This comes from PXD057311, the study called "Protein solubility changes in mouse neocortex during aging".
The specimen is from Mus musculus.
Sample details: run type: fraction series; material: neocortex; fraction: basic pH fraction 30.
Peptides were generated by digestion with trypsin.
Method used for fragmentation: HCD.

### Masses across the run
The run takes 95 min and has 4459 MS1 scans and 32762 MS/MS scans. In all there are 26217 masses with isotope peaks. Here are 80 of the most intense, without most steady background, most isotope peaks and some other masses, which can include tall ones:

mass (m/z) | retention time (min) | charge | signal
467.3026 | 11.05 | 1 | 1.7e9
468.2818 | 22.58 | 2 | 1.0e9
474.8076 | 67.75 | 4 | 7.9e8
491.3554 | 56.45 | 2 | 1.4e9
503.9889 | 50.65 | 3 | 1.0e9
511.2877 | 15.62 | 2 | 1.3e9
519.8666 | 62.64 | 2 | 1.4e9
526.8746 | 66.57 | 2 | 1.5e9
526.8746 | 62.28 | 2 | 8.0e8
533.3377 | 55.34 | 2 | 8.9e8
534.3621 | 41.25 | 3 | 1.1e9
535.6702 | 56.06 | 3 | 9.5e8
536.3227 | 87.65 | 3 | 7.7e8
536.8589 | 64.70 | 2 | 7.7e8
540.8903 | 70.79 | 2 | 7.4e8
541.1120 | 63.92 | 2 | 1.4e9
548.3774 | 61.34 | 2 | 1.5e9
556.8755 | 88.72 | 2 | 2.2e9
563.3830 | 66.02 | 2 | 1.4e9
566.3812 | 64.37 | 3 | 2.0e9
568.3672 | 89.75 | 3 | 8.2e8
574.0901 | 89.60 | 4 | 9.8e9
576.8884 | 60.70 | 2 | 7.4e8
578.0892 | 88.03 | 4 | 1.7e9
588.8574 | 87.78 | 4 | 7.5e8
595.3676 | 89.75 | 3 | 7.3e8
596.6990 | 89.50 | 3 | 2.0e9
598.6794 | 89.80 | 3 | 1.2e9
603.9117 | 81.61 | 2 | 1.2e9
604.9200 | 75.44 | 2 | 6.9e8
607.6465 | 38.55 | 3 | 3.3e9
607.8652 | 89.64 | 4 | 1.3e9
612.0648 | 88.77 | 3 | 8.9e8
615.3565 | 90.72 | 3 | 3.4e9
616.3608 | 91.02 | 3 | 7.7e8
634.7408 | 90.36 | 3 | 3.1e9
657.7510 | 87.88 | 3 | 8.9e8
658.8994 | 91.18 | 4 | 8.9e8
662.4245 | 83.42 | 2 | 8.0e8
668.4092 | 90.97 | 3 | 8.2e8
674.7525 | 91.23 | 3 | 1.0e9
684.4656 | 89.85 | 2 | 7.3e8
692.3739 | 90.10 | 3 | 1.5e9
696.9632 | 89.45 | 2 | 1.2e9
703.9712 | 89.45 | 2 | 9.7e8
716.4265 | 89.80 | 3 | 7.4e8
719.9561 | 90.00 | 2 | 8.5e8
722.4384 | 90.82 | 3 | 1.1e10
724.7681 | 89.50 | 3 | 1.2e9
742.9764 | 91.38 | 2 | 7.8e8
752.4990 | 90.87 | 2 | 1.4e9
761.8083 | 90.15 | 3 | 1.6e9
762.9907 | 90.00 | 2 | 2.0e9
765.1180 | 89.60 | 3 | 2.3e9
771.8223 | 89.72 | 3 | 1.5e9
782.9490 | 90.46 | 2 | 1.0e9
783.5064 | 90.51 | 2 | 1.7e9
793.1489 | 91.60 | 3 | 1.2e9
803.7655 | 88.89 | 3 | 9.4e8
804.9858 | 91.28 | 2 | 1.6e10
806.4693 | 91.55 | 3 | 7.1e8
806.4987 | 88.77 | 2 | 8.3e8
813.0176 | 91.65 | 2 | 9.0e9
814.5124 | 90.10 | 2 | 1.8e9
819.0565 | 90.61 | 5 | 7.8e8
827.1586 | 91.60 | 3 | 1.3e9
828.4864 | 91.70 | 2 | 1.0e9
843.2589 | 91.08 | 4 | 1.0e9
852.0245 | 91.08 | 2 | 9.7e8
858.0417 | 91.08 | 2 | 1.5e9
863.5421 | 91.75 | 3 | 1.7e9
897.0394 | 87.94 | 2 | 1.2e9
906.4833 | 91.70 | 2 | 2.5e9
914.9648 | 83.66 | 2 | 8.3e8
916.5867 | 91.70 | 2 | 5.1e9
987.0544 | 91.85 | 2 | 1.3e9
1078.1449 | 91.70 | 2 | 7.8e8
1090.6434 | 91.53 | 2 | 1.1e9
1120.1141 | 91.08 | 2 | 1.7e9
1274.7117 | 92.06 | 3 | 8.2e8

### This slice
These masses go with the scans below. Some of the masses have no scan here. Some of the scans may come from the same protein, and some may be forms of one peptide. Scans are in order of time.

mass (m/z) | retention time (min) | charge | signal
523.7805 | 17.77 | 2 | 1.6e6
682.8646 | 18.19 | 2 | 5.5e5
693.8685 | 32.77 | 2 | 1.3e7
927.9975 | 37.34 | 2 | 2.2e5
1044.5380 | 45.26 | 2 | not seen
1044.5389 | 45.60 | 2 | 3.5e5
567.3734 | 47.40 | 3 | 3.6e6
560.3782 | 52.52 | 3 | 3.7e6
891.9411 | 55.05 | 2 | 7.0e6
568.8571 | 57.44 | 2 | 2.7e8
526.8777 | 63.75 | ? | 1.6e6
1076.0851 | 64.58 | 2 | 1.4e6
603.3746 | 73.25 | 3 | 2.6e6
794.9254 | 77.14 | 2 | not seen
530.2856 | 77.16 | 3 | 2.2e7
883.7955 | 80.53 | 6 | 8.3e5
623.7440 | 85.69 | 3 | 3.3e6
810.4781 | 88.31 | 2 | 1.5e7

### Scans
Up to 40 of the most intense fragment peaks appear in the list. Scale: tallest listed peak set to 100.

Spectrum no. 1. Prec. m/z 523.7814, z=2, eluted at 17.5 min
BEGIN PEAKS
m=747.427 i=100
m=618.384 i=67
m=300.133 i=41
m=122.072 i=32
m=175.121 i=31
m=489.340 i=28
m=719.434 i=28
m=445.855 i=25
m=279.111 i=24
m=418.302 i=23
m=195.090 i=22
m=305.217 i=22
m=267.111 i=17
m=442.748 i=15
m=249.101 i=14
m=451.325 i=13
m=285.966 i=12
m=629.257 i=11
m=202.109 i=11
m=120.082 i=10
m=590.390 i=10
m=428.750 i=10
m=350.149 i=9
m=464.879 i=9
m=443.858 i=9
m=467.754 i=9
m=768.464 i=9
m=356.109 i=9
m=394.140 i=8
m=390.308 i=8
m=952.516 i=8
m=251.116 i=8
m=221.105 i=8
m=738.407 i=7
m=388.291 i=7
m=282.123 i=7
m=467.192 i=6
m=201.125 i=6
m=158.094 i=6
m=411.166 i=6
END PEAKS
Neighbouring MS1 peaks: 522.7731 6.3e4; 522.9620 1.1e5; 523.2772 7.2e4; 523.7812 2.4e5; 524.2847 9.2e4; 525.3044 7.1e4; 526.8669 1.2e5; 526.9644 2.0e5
Peak assignments: 300.133 y3 | 629.257 y6 | 418.302 b1 | 489.340 b2 | 618.384 b3 | 747.427 b4 | 442.748 b5 2+ | 282.123 y3-H2O | 411.166 y4-H2O | 390.308 a1 | 590.390 a3 | 719.434 a4 | 195.090 internal-HG | 249.101 internal-EH-H2O | 267.111 internal-EH | 467.192 internal-AEEH | 305.217 cleaved tag
Possible sequences:
1. (tmtpro)-LAEEHGS 0.98
From: ATP synthase F(1) complex catalytic subunit beta, mitochondrial (Atp5f1b, P56480)

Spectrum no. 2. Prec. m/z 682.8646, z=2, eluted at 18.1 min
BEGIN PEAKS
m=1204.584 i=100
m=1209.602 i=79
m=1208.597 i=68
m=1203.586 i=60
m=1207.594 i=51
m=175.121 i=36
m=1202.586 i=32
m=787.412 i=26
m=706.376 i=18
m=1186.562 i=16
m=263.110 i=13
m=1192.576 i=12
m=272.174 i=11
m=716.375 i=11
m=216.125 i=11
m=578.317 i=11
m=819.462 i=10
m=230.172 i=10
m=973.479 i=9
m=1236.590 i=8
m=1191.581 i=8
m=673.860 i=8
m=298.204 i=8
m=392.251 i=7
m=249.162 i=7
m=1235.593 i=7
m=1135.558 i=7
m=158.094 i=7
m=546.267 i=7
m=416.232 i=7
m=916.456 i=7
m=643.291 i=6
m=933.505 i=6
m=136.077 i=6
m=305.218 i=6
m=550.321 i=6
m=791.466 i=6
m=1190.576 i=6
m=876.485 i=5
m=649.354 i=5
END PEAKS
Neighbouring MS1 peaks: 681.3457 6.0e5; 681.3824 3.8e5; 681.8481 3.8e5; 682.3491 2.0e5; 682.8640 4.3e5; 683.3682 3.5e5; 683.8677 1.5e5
Peak assignments: 175.121 y1 | 546.267 y5 | 716.375 y7 | 787.412 y8 | 916.456 y9 | 973.479 y10 | 392.251 b1 | 578.317 b3 | 649.354 b4 | 706.376 b5 | 819.462 b6 | 876.485 b7 | 933.505 b8 | 158.094 y1-NH3 | 550.321 a3 | 791.466 a6 | 673.860 prec-H2O 2+ | 305.218 cleaved tag
Possible sequences:
1. (tmtpro)-SGEAGLGGQER 0.99
From: Zinc finger protein 219 (Znf219, Q6IQX8)

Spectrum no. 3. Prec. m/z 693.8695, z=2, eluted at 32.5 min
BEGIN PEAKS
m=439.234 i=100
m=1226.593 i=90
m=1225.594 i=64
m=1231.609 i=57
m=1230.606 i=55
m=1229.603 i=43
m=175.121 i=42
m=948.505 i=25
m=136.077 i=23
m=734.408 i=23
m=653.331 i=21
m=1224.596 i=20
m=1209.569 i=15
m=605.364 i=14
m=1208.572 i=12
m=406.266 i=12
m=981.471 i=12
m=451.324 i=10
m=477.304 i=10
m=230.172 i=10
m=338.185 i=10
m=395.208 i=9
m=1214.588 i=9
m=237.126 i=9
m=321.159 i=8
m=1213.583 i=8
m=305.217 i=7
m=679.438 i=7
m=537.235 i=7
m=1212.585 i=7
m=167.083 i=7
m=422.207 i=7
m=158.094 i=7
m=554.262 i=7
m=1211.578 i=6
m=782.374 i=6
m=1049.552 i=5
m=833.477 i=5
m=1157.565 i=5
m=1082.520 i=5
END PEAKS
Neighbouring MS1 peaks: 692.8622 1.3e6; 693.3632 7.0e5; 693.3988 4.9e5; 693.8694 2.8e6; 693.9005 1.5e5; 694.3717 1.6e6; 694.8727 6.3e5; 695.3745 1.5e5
Peak assignments: 175.121 y1 | 338.185 y2 | 439.234 y3 | 554.262 y4 | 653.331 y5 | 782.374 y6 | 981.471 y8 | 406.266 b1 | 477.304 b2 | 605.364 b3 | 734.408 b4 | 833.477 b5 | 948.505 b6 | 1049.552 b7 | 158.094 y1-NH3 | 321.159 y2-NH3 | 422.207 y3-NH3 | 537.235 y4-NH3 | 136.077 imm(Y) | 305.217 cleaved tag
Possible sequences:
1. (tmtpro)-TAQEVDTYR 0.99
From: Probable ATP-dependent RNA helicase DDX5 (Ddx5, Q61656)

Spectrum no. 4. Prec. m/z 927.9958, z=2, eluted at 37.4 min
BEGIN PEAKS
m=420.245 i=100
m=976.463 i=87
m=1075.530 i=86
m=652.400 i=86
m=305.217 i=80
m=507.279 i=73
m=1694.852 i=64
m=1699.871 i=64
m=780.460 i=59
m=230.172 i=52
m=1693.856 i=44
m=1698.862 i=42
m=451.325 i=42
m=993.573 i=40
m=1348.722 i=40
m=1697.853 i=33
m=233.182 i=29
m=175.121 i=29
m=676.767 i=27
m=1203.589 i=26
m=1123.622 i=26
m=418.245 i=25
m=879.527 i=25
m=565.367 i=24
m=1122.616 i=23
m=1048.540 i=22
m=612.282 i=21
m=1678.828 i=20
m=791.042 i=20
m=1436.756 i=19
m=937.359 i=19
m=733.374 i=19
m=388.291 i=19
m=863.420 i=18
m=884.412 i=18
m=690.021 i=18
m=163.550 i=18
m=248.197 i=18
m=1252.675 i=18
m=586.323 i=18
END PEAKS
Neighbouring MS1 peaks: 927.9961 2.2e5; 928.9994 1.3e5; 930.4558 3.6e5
Peak assignments: 451.325 y1 | 565.367 y2 | 652.400 y3 | 780.460 y4 | 879.527 y5 | 993.573 y6 | 1122.616 y7 | 1348.722 y9 | 420.245 b1 | 507.279 b2 | 733.374 b4 | 976.463 b6 | 1075.530 b7 | 1203.589 b8 | 586.323 b3-H2O | 305.217 cleaved tag | 1123.622 y7 isotope
Possible sequences:
1. (tmtpro)-DSPEENVQSNK(tmtpro) 0.99
From: Trinucleotide repeat-containing gene 6A protein (Tnrc6a, Q3UHK8)

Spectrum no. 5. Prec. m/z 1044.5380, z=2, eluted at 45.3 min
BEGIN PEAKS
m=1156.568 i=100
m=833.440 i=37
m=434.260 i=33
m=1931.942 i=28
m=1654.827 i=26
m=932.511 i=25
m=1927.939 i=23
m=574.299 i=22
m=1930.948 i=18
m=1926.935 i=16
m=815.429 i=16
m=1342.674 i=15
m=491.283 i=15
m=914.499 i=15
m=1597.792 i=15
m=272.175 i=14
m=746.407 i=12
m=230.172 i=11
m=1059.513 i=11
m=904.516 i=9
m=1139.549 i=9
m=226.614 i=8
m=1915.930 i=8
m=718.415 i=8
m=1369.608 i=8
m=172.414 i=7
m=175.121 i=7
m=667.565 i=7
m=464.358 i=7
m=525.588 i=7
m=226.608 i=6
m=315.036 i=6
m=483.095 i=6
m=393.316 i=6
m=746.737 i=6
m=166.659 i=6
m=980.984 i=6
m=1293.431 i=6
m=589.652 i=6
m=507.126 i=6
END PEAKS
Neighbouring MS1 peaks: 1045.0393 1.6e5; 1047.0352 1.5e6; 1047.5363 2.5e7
Peak assignments: 175.121 y1 | 272.175 y2 | 574.299 y6 | 1059.513 y11 | 1156.568 y12 | 1342.674 y14 | 1597.792 y17 | 1654.827 y18 | 434.260 b1 | 491.283 b2 | 746.407 b5 | 833.440 b6 | 932.511 b7 | 1139.549 y12-NH3 | 815.429 b6-H2O | 914.499 b7-H2O | 718.415 a5 | 904.516 a7
Possible sequences:
1. (tmtpro)-EGPSASVPPTASEGSSAPR 0.99
From: Melanoma-associated antigen E1 (Magee1, Q6PCZ4)

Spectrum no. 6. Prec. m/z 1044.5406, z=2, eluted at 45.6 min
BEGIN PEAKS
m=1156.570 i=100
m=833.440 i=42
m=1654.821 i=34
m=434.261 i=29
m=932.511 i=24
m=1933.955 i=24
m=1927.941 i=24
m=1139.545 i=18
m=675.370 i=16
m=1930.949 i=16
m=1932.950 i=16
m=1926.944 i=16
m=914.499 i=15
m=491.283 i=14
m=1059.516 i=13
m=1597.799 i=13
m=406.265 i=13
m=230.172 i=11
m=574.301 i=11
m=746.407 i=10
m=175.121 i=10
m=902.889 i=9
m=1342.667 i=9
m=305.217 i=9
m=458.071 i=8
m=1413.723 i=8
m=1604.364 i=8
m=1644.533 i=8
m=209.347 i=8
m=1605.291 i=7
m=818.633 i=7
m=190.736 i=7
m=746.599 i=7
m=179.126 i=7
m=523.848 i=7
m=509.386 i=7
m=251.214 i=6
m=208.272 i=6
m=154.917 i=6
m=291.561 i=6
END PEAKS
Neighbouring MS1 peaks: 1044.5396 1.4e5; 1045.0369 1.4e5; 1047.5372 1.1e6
The same precursor as scan 5 and at about the same time. Shared peaks include that scan's b7, y1, y6, y11, y12, y14, y17 and y18.
Peak assignments: 175.121 y1 | 574.301 y6 | 1059.516 y11 | 1156.570 y12 | 1342.667 y14 | 1413.723 y15 | 1597.799 y17 | 1654.821 y18 | 434.261 b1 | 491.283 b2 | 675.370 b4 | 746.407 b5 | 833.440 b6 | 932.511 b7 | 1139.545 y12-NH3 | 914.499 b7-H2O | 406.265 a1 | 305.217 cleaved tag
Possible sequences:
1. (tmtpro)-EGPSASVPPTASEGSSAPR 0.99
From: Melanoma-associated antigen E1 (Magee1, Q6PCZ4)

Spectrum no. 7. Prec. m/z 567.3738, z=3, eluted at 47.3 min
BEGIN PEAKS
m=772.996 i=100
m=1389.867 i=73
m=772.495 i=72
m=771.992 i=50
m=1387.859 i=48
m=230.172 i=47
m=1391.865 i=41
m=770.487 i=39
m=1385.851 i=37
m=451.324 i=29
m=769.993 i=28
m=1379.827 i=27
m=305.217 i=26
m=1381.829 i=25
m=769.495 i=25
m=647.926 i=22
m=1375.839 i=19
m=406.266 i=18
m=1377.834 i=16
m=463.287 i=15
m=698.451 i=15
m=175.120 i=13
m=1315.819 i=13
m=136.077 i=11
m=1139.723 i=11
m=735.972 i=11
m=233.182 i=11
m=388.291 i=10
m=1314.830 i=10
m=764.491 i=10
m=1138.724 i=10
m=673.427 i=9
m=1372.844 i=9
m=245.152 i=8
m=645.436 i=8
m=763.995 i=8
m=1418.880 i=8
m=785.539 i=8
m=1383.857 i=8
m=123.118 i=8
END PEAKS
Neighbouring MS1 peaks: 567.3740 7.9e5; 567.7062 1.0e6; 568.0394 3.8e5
Peak assignments: 451.324 y1 | 647.926 y7 2+ | 406.266 b1 | 463.287 b2 | 673.427 b4 | 645.436 a4 | 305.217 cleaved tag
Possible sequences:
1. (tmtpro)-TGPLSGK(tmtpro)K(tmtpro) 0.90
From: Probable ATP-dependent RNA helicase DDX5 (Ddx5, Q61656)

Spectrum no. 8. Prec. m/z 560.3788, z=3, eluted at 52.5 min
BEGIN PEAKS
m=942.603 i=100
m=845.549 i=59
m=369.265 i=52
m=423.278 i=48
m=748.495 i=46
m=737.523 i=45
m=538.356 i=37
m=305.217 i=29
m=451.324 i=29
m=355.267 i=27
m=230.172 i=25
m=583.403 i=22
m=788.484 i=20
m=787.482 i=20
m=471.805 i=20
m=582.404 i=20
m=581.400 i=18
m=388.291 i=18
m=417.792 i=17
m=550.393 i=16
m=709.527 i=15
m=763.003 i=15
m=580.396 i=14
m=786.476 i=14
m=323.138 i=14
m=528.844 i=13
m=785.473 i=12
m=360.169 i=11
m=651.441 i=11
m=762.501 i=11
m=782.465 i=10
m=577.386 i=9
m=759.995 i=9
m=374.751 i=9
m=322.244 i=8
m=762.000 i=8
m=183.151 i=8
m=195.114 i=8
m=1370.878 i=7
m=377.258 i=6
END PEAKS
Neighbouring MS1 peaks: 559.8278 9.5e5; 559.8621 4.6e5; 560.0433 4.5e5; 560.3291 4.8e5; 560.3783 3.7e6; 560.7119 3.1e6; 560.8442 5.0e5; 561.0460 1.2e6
Peak assignments: 451.324 y1 | 538.356 y2 | 651.441 y3 | 748.495 y4 | 374.751 y4 2+ | 845.549 y5 | 423.278 y5 2+ | 942.603 y6 | 471.805 y6 2+ | 737.523 b1 | 369.265 b1 2+ | 417.792 b2 2+ | 709.527 a1 | 195.114 internal-PP | 305.217 cleaved tag
Possible sequences:
1. (tmtpro)-K(tmtpro)PPPISK(tmtpro) 0.99
From: Isoform 3 of NHS-like protein 1 (Nhsl1, Q8CAF4-3) (or a close relative)

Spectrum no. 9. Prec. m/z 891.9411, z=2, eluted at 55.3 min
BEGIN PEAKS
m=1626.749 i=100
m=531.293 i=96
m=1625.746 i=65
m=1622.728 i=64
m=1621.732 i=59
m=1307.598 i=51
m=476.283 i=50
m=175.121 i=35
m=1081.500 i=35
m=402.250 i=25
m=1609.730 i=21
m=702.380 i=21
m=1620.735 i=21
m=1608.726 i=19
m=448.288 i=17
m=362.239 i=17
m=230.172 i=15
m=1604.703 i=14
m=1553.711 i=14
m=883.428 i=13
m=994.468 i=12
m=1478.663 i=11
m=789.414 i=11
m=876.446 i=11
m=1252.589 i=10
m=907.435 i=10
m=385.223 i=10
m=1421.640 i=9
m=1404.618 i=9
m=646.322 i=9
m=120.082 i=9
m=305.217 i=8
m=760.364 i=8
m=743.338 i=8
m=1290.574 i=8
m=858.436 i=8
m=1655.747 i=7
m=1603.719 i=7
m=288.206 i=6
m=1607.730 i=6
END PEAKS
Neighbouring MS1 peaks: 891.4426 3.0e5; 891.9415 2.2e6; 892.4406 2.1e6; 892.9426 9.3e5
Peak assignments: 175.121 y1 | 288.206 y2 | 402.250 y3 | 531.293 y4 | 646.322 y5 | 760.364 y6 | 907.435 y7 | 994.468 y8 | 1081.500 y9 | 1307.598 y11 | 1421.640 y12 | 362.239 b1 | 476.283 b2 | 702.380 b4 | 789.414 b5 | 876.446 b6 | 1252.589 b9 | 385.223 y3-NH3 | 743.338 y6-NH3 | 1290.574 y11-NH3 | 1404.618 y12-NH3 | 858.436 b6-H2O | 448.288 a2 | 883.428 prec-NH3 2+ | 120.082 imm(F) | 305.217 cleaved tag
Possible sequences:
1. (tmtpro)-GNPESSFNDENLR 0.99
From: Cytochrome P450 (Cyp2d22, Q9JKY7)

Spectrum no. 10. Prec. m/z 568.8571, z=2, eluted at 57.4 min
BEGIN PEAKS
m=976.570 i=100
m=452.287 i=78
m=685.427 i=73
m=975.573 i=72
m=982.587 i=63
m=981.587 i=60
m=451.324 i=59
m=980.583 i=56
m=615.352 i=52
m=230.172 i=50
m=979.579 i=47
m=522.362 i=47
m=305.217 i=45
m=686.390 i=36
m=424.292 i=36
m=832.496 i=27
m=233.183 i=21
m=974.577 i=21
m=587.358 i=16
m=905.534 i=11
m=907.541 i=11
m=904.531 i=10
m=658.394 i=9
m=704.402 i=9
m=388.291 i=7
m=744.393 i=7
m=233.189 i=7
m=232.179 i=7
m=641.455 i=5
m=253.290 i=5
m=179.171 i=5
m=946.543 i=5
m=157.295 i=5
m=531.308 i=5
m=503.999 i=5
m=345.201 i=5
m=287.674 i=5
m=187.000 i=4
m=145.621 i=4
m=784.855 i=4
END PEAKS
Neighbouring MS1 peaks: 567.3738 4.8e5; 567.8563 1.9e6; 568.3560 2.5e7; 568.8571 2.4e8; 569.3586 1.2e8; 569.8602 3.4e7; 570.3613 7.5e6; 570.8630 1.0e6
Peak assignments: no assignments
Possible sequences: no reliable match

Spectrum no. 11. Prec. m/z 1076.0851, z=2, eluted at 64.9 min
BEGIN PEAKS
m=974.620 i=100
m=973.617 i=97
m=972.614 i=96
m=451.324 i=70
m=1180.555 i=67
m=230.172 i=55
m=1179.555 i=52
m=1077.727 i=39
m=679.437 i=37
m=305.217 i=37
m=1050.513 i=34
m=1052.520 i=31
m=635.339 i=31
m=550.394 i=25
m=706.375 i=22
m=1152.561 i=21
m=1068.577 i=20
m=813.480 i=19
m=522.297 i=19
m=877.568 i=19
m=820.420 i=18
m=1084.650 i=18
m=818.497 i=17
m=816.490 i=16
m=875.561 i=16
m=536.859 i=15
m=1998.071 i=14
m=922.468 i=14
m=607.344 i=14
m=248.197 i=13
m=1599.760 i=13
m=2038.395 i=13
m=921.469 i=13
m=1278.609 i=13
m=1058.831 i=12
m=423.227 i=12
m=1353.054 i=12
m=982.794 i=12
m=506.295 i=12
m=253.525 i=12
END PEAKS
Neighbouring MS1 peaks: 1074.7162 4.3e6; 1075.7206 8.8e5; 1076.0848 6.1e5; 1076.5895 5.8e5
Peak assignments: 451.324 y1 | 550.394 y2 | 679.437 y3 | 875.561 y5 | 972.614 y6 | 506.295 b2 | 635.339 b3 | 706.375 b4 | 820.420 b5 | 921.469 b6 | 1050.513 b7 | 1179.555 b8 | 607.344 a3 | 423.227 internal-EPPV | 522.297 internal-PPVEV | 305.217 cleaved tag | 922.468 b6 isotope | 973.617 y6 isotope | 974.620 y6 2nd isotope | 1180.555 b8 isotope
Possible sequences:
1. (tmtpro)-SNEANTEEPPVEVK(tmtpro) 0.99
From: Triacylglycerol hydrolase DDHD2 (Ddhd2, Q80Y98)

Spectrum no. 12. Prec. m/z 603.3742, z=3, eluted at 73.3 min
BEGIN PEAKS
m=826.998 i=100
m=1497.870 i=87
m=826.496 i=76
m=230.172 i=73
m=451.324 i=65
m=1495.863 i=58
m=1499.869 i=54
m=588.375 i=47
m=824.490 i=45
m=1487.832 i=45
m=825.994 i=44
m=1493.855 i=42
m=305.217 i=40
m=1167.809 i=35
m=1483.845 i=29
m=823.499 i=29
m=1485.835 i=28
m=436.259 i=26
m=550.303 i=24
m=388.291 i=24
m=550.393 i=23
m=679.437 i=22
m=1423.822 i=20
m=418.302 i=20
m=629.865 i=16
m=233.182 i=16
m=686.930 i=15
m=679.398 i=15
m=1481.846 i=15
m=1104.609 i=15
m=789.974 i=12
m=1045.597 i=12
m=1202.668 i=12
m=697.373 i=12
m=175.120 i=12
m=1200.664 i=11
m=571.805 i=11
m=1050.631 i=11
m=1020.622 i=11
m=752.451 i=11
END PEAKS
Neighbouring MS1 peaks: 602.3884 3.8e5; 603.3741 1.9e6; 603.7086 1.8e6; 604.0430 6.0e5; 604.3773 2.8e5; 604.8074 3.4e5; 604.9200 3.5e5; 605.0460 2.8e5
Peak assignments: 451.324 y1 | 550.393 y2 | 679.437 y3 | 686.930 y6 2+ | 436.259 b1 | 550.303 b2 | 697.373 b3 | 629.865 b5 2+ | 679.398 b6 2+ | 305.217 cleaved tag
Possible sequences:
1. (tmtpro)-MNFK(tmtpro)EVK(tmtpro) 0.99
From: 1-phosphatidylinositol 4,5-bisphosphate phosphodiesterase delta-1 (Plcd1, Q8R3B1)

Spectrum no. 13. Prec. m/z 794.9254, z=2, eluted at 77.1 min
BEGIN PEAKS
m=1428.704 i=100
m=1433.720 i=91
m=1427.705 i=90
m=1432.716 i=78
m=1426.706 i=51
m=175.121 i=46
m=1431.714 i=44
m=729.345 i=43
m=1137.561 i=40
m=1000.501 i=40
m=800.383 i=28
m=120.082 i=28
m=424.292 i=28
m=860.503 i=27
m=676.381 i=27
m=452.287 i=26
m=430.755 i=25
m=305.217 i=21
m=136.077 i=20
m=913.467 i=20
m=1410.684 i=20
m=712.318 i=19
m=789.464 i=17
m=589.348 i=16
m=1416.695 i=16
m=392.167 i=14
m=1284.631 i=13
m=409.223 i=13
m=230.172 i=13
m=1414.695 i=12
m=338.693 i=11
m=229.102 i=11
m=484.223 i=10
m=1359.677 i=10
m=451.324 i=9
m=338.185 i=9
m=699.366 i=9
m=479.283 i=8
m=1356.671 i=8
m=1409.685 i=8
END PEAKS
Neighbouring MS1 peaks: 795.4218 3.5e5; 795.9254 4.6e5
Peak assignments: 175.121 y1 | 338.185 y2 | 729.345 y5 | 800.383 y6 | 913.467 y7 | 1000.501 y8 | 1137.561 y9 | 452.287 b1 | 589.348 b2 | 676.381 b3 | 789.464 b4 | 860.503 b5 | 430.755 b5 2+ | 479.283 b6 2+ | 484.223 y3-NH3 | 712.318 y5-NH3 | 424.292 a1 | 229.102 internal-PM | 392.167 internal-PMY | 409.223 internal-HSLA | 120.082 imm(F) | 136.077 imm(Y) | 305.217 cleaved tag
Possible sequences:
1. (tmtpro)-FHSLAPMYYR 0.99
From: Ras-related protein Rab-31 (Rab31, Q921E2)

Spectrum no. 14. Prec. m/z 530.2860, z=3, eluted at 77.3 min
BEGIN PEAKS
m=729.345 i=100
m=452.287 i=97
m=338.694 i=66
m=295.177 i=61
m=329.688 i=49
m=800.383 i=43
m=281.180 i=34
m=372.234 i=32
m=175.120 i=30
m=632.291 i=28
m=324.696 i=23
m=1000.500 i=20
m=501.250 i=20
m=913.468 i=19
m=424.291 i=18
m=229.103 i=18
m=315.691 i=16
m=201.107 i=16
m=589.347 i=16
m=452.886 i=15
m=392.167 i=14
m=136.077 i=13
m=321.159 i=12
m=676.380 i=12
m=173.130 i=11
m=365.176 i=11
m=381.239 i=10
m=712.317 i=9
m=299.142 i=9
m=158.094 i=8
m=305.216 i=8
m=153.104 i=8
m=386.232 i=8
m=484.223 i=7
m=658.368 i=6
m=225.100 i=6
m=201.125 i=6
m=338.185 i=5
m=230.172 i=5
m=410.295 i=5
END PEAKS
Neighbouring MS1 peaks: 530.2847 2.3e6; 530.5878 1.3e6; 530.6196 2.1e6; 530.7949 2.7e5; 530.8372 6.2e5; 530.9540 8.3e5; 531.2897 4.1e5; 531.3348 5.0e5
Same neutral mass as scan 13, at another charge and at about the same time. The peaks in common include scan 13's b2, b3, y1, y2, y5, y6, y7 and y8.
Peak assignments: 175.120 y1 | 338.185 y2 | 501.250 y3 | 632.291 y4 | 729.345 y5 | 365.176 y5 2+ | 800.383 y6 | 913.468 y7 | 1000.500 y8 | 452.287 b1 | 589.347 b2 | 295.177 b2 2+ | 676.380 b3 | 338.694 b3 2+ | 158.094 y1-NH3 | 321.159 y2-NH3 | 484.223 y3-NH3 | 712.317 y5-NH3 | 658.368 b3-H2O | 329.688 b3-H2O 2+ | 386.232 b4-H2O 2+ | 424.291 a1 | 173.130 internal-SL-CO | 201.107 internal-PM-CO | 201.125 internal-SL | 225.100 internal-HS | 229.103 internal-PM | 392.167 internal-PMY | 136.077 imm(Y) | 305.216 cleaved tag
Possible sequences:
1. (tmtpro)-FHSLAPMYYR 0.99
From: Ras-related protein Rab-31 (Rab31, Q921E2)

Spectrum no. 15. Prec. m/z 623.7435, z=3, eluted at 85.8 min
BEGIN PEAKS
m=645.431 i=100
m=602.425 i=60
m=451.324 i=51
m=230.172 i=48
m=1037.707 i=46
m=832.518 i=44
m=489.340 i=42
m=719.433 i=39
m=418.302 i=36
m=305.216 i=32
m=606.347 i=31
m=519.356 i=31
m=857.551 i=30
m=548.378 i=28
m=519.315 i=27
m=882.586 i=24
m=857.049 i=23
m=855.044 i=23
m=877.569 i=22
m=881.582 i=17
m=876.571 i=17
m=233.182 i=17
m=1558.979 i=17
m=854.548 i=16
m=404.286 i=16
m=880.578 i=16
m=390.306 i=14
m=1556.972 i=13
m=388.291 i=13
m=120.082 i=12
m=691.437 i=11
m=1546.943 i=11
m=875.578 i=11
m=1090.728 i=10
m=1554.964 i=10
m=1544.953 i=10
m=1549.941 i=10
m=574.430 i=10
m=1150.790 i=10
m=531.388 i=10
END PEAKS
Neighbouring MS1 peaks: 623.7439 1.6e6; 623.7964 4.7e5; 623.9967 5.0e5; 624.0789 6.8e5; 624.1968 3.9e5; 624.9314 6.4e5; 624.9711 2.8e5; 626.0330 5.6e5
Peak assignments: 451.324 y1 | 1037.707 y4 | 519.356 y4 2+ | 1150.790 y5 | 404.286 b1 | 519.315 b2 | 606.347 b3 | 719.433 b4 | 832.518 b5 | 691.437 a4 | 305.216 cleaved tag
Possible sequences:
1. (tmtpro)-VDSILPGK(tmtpro)K(tmtpro) 0.99
From: FAD-dependent oxidoreductase domain-containing protein 1 (Foxred1, Q3TQB2)

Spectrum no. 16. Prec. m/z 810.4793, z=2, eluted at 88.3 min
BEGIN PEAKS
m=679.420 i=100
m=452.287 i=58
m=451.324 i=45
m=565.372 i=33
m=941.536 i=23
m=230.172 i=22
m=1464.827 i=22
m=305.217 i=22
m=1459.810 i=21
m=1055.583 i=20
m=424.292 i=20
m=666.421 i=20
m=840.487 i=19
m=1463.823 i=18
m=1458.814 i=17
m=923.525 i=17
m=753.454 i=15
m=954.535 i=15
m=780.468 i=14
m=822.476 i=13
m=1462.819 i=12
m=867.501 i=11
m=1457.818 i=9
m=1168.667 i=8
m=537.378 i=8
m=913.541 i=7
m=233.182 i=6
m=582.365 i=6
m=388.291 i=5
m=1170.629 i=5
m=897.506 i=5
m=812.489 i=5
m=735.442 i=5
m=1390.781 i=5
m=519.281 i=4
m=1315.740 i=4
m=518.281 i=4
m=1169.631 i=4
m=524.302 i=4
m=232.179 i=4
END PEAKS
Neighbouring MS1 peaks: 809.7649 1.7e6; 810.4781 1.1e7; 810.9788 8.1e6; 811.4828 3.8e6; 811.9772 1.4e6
Peak assignments: 451.324 y1 | 582.365 y2 | 679.420 y3 | 780.468 y4 | 867.501 y5 | 954.535 y6 | 1055.583 y7 | 1168.667 y8 | 452.287 b1 | 565.372 b2 | 666.421 b3 | 753.454 b4 | 840.487 b5 | 941.536 b6 | 1169.631 b8 | 735.442 b4-H2O | 822.476 b5-H2O | 923.525 b6-H2O | 424.292 a1 | 537.378 a2 | 812.489 a5 | 913.541 a6 | 305.217 cleaved tag | 1170.629 b8 isotope
Possible sequences:
1. (tmtpro)-FITSSTPMK(tmtpro) 0.99
From: FAD-dependent oxidoreductase domain-containing protein 1 (Foxred1, Q3TQB2)

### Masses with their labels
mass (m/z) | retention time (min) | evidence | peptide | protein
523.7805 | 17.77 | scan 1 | (tmtpro)-LAEEHGS | Atp5f1b
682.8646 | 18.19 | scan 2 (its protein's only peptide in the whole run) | (tmtpro)-SGEAGLGGQER | Znf219 (rests on one peptide)
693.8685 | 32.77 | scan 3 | (tmtpro)-TAQEVDTYR | Ddx5
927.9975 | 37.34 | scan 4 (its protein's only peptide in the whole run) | (tmtpro)-DSPEENVQSNK(tmtpro) | Tnrc6a (rests on one peptide)
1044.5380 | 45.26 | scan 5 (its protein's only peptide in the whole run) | (tmtpro)-EGPSASVPPTASEGSSAPR | Magee1 (rests on one peptide)
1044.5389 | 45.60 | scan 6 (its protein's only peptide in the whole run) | (tmtpro)-EGPSASVPPTASEGSSAPR | Magee1 (rests on one peptide)
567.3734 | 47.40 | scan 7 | (tmtpro)-TGPLSGK(tmtpro)K(tmtpro) | Ddx5
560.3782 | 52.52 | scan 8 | (tmtpro)-K(tmtpro)PPPISK(tmtpro) | Nhsl1 (or a close relative)
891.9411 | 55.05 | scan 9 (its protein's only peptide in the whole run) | (tmtpro)-GNPESSFNDENLR | Cyp2d22 (rests on one peptide)
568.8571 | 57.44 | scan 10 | unknown | -
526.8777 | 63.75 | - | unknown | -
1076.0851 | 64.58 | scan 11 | (tmtpro)-SNEANTEEPPVEVK(tmtpro) | Ddhd2
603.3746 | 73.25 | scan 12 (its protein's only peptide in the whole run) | (tmtpro)-MNFK(tmtpro)EVK(tmtpro) | Plcd1 (rests on one peptide)
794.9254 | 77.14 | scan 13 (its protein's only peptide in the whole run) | (tmtpro)-FHSLAPMYYR | Rab31 (rests on one peptide)
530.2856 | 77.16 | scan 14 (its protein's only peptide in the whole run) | (tmtpro)-FHSLAPMYYR | Rab31 (rests on one peptide)
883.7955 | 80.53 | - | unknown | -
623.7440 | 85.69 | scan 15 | (tmtpro)-VDSILPGK(tmtpro)K(tmtpro) | Foxred1
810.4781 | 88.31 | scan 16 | (tmtpro)-FITSSTPMK(tmtpro) | Foxred1

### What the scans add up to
- Scans 3 and 7: 2 peptides of Probable ATP-dependent RNA helicase DDX5 (Ddx5, Q61656). These scans cover residues 26-33 and 69-77 of its 614 residues.
- Scans 15 and 16: 2 peptides of FAD-dependent oxidoreductase domain-containing protein 1 (Foxred1, Q3TQB2). These scans cover residues 41-49 and 247-255 of its 487 residues.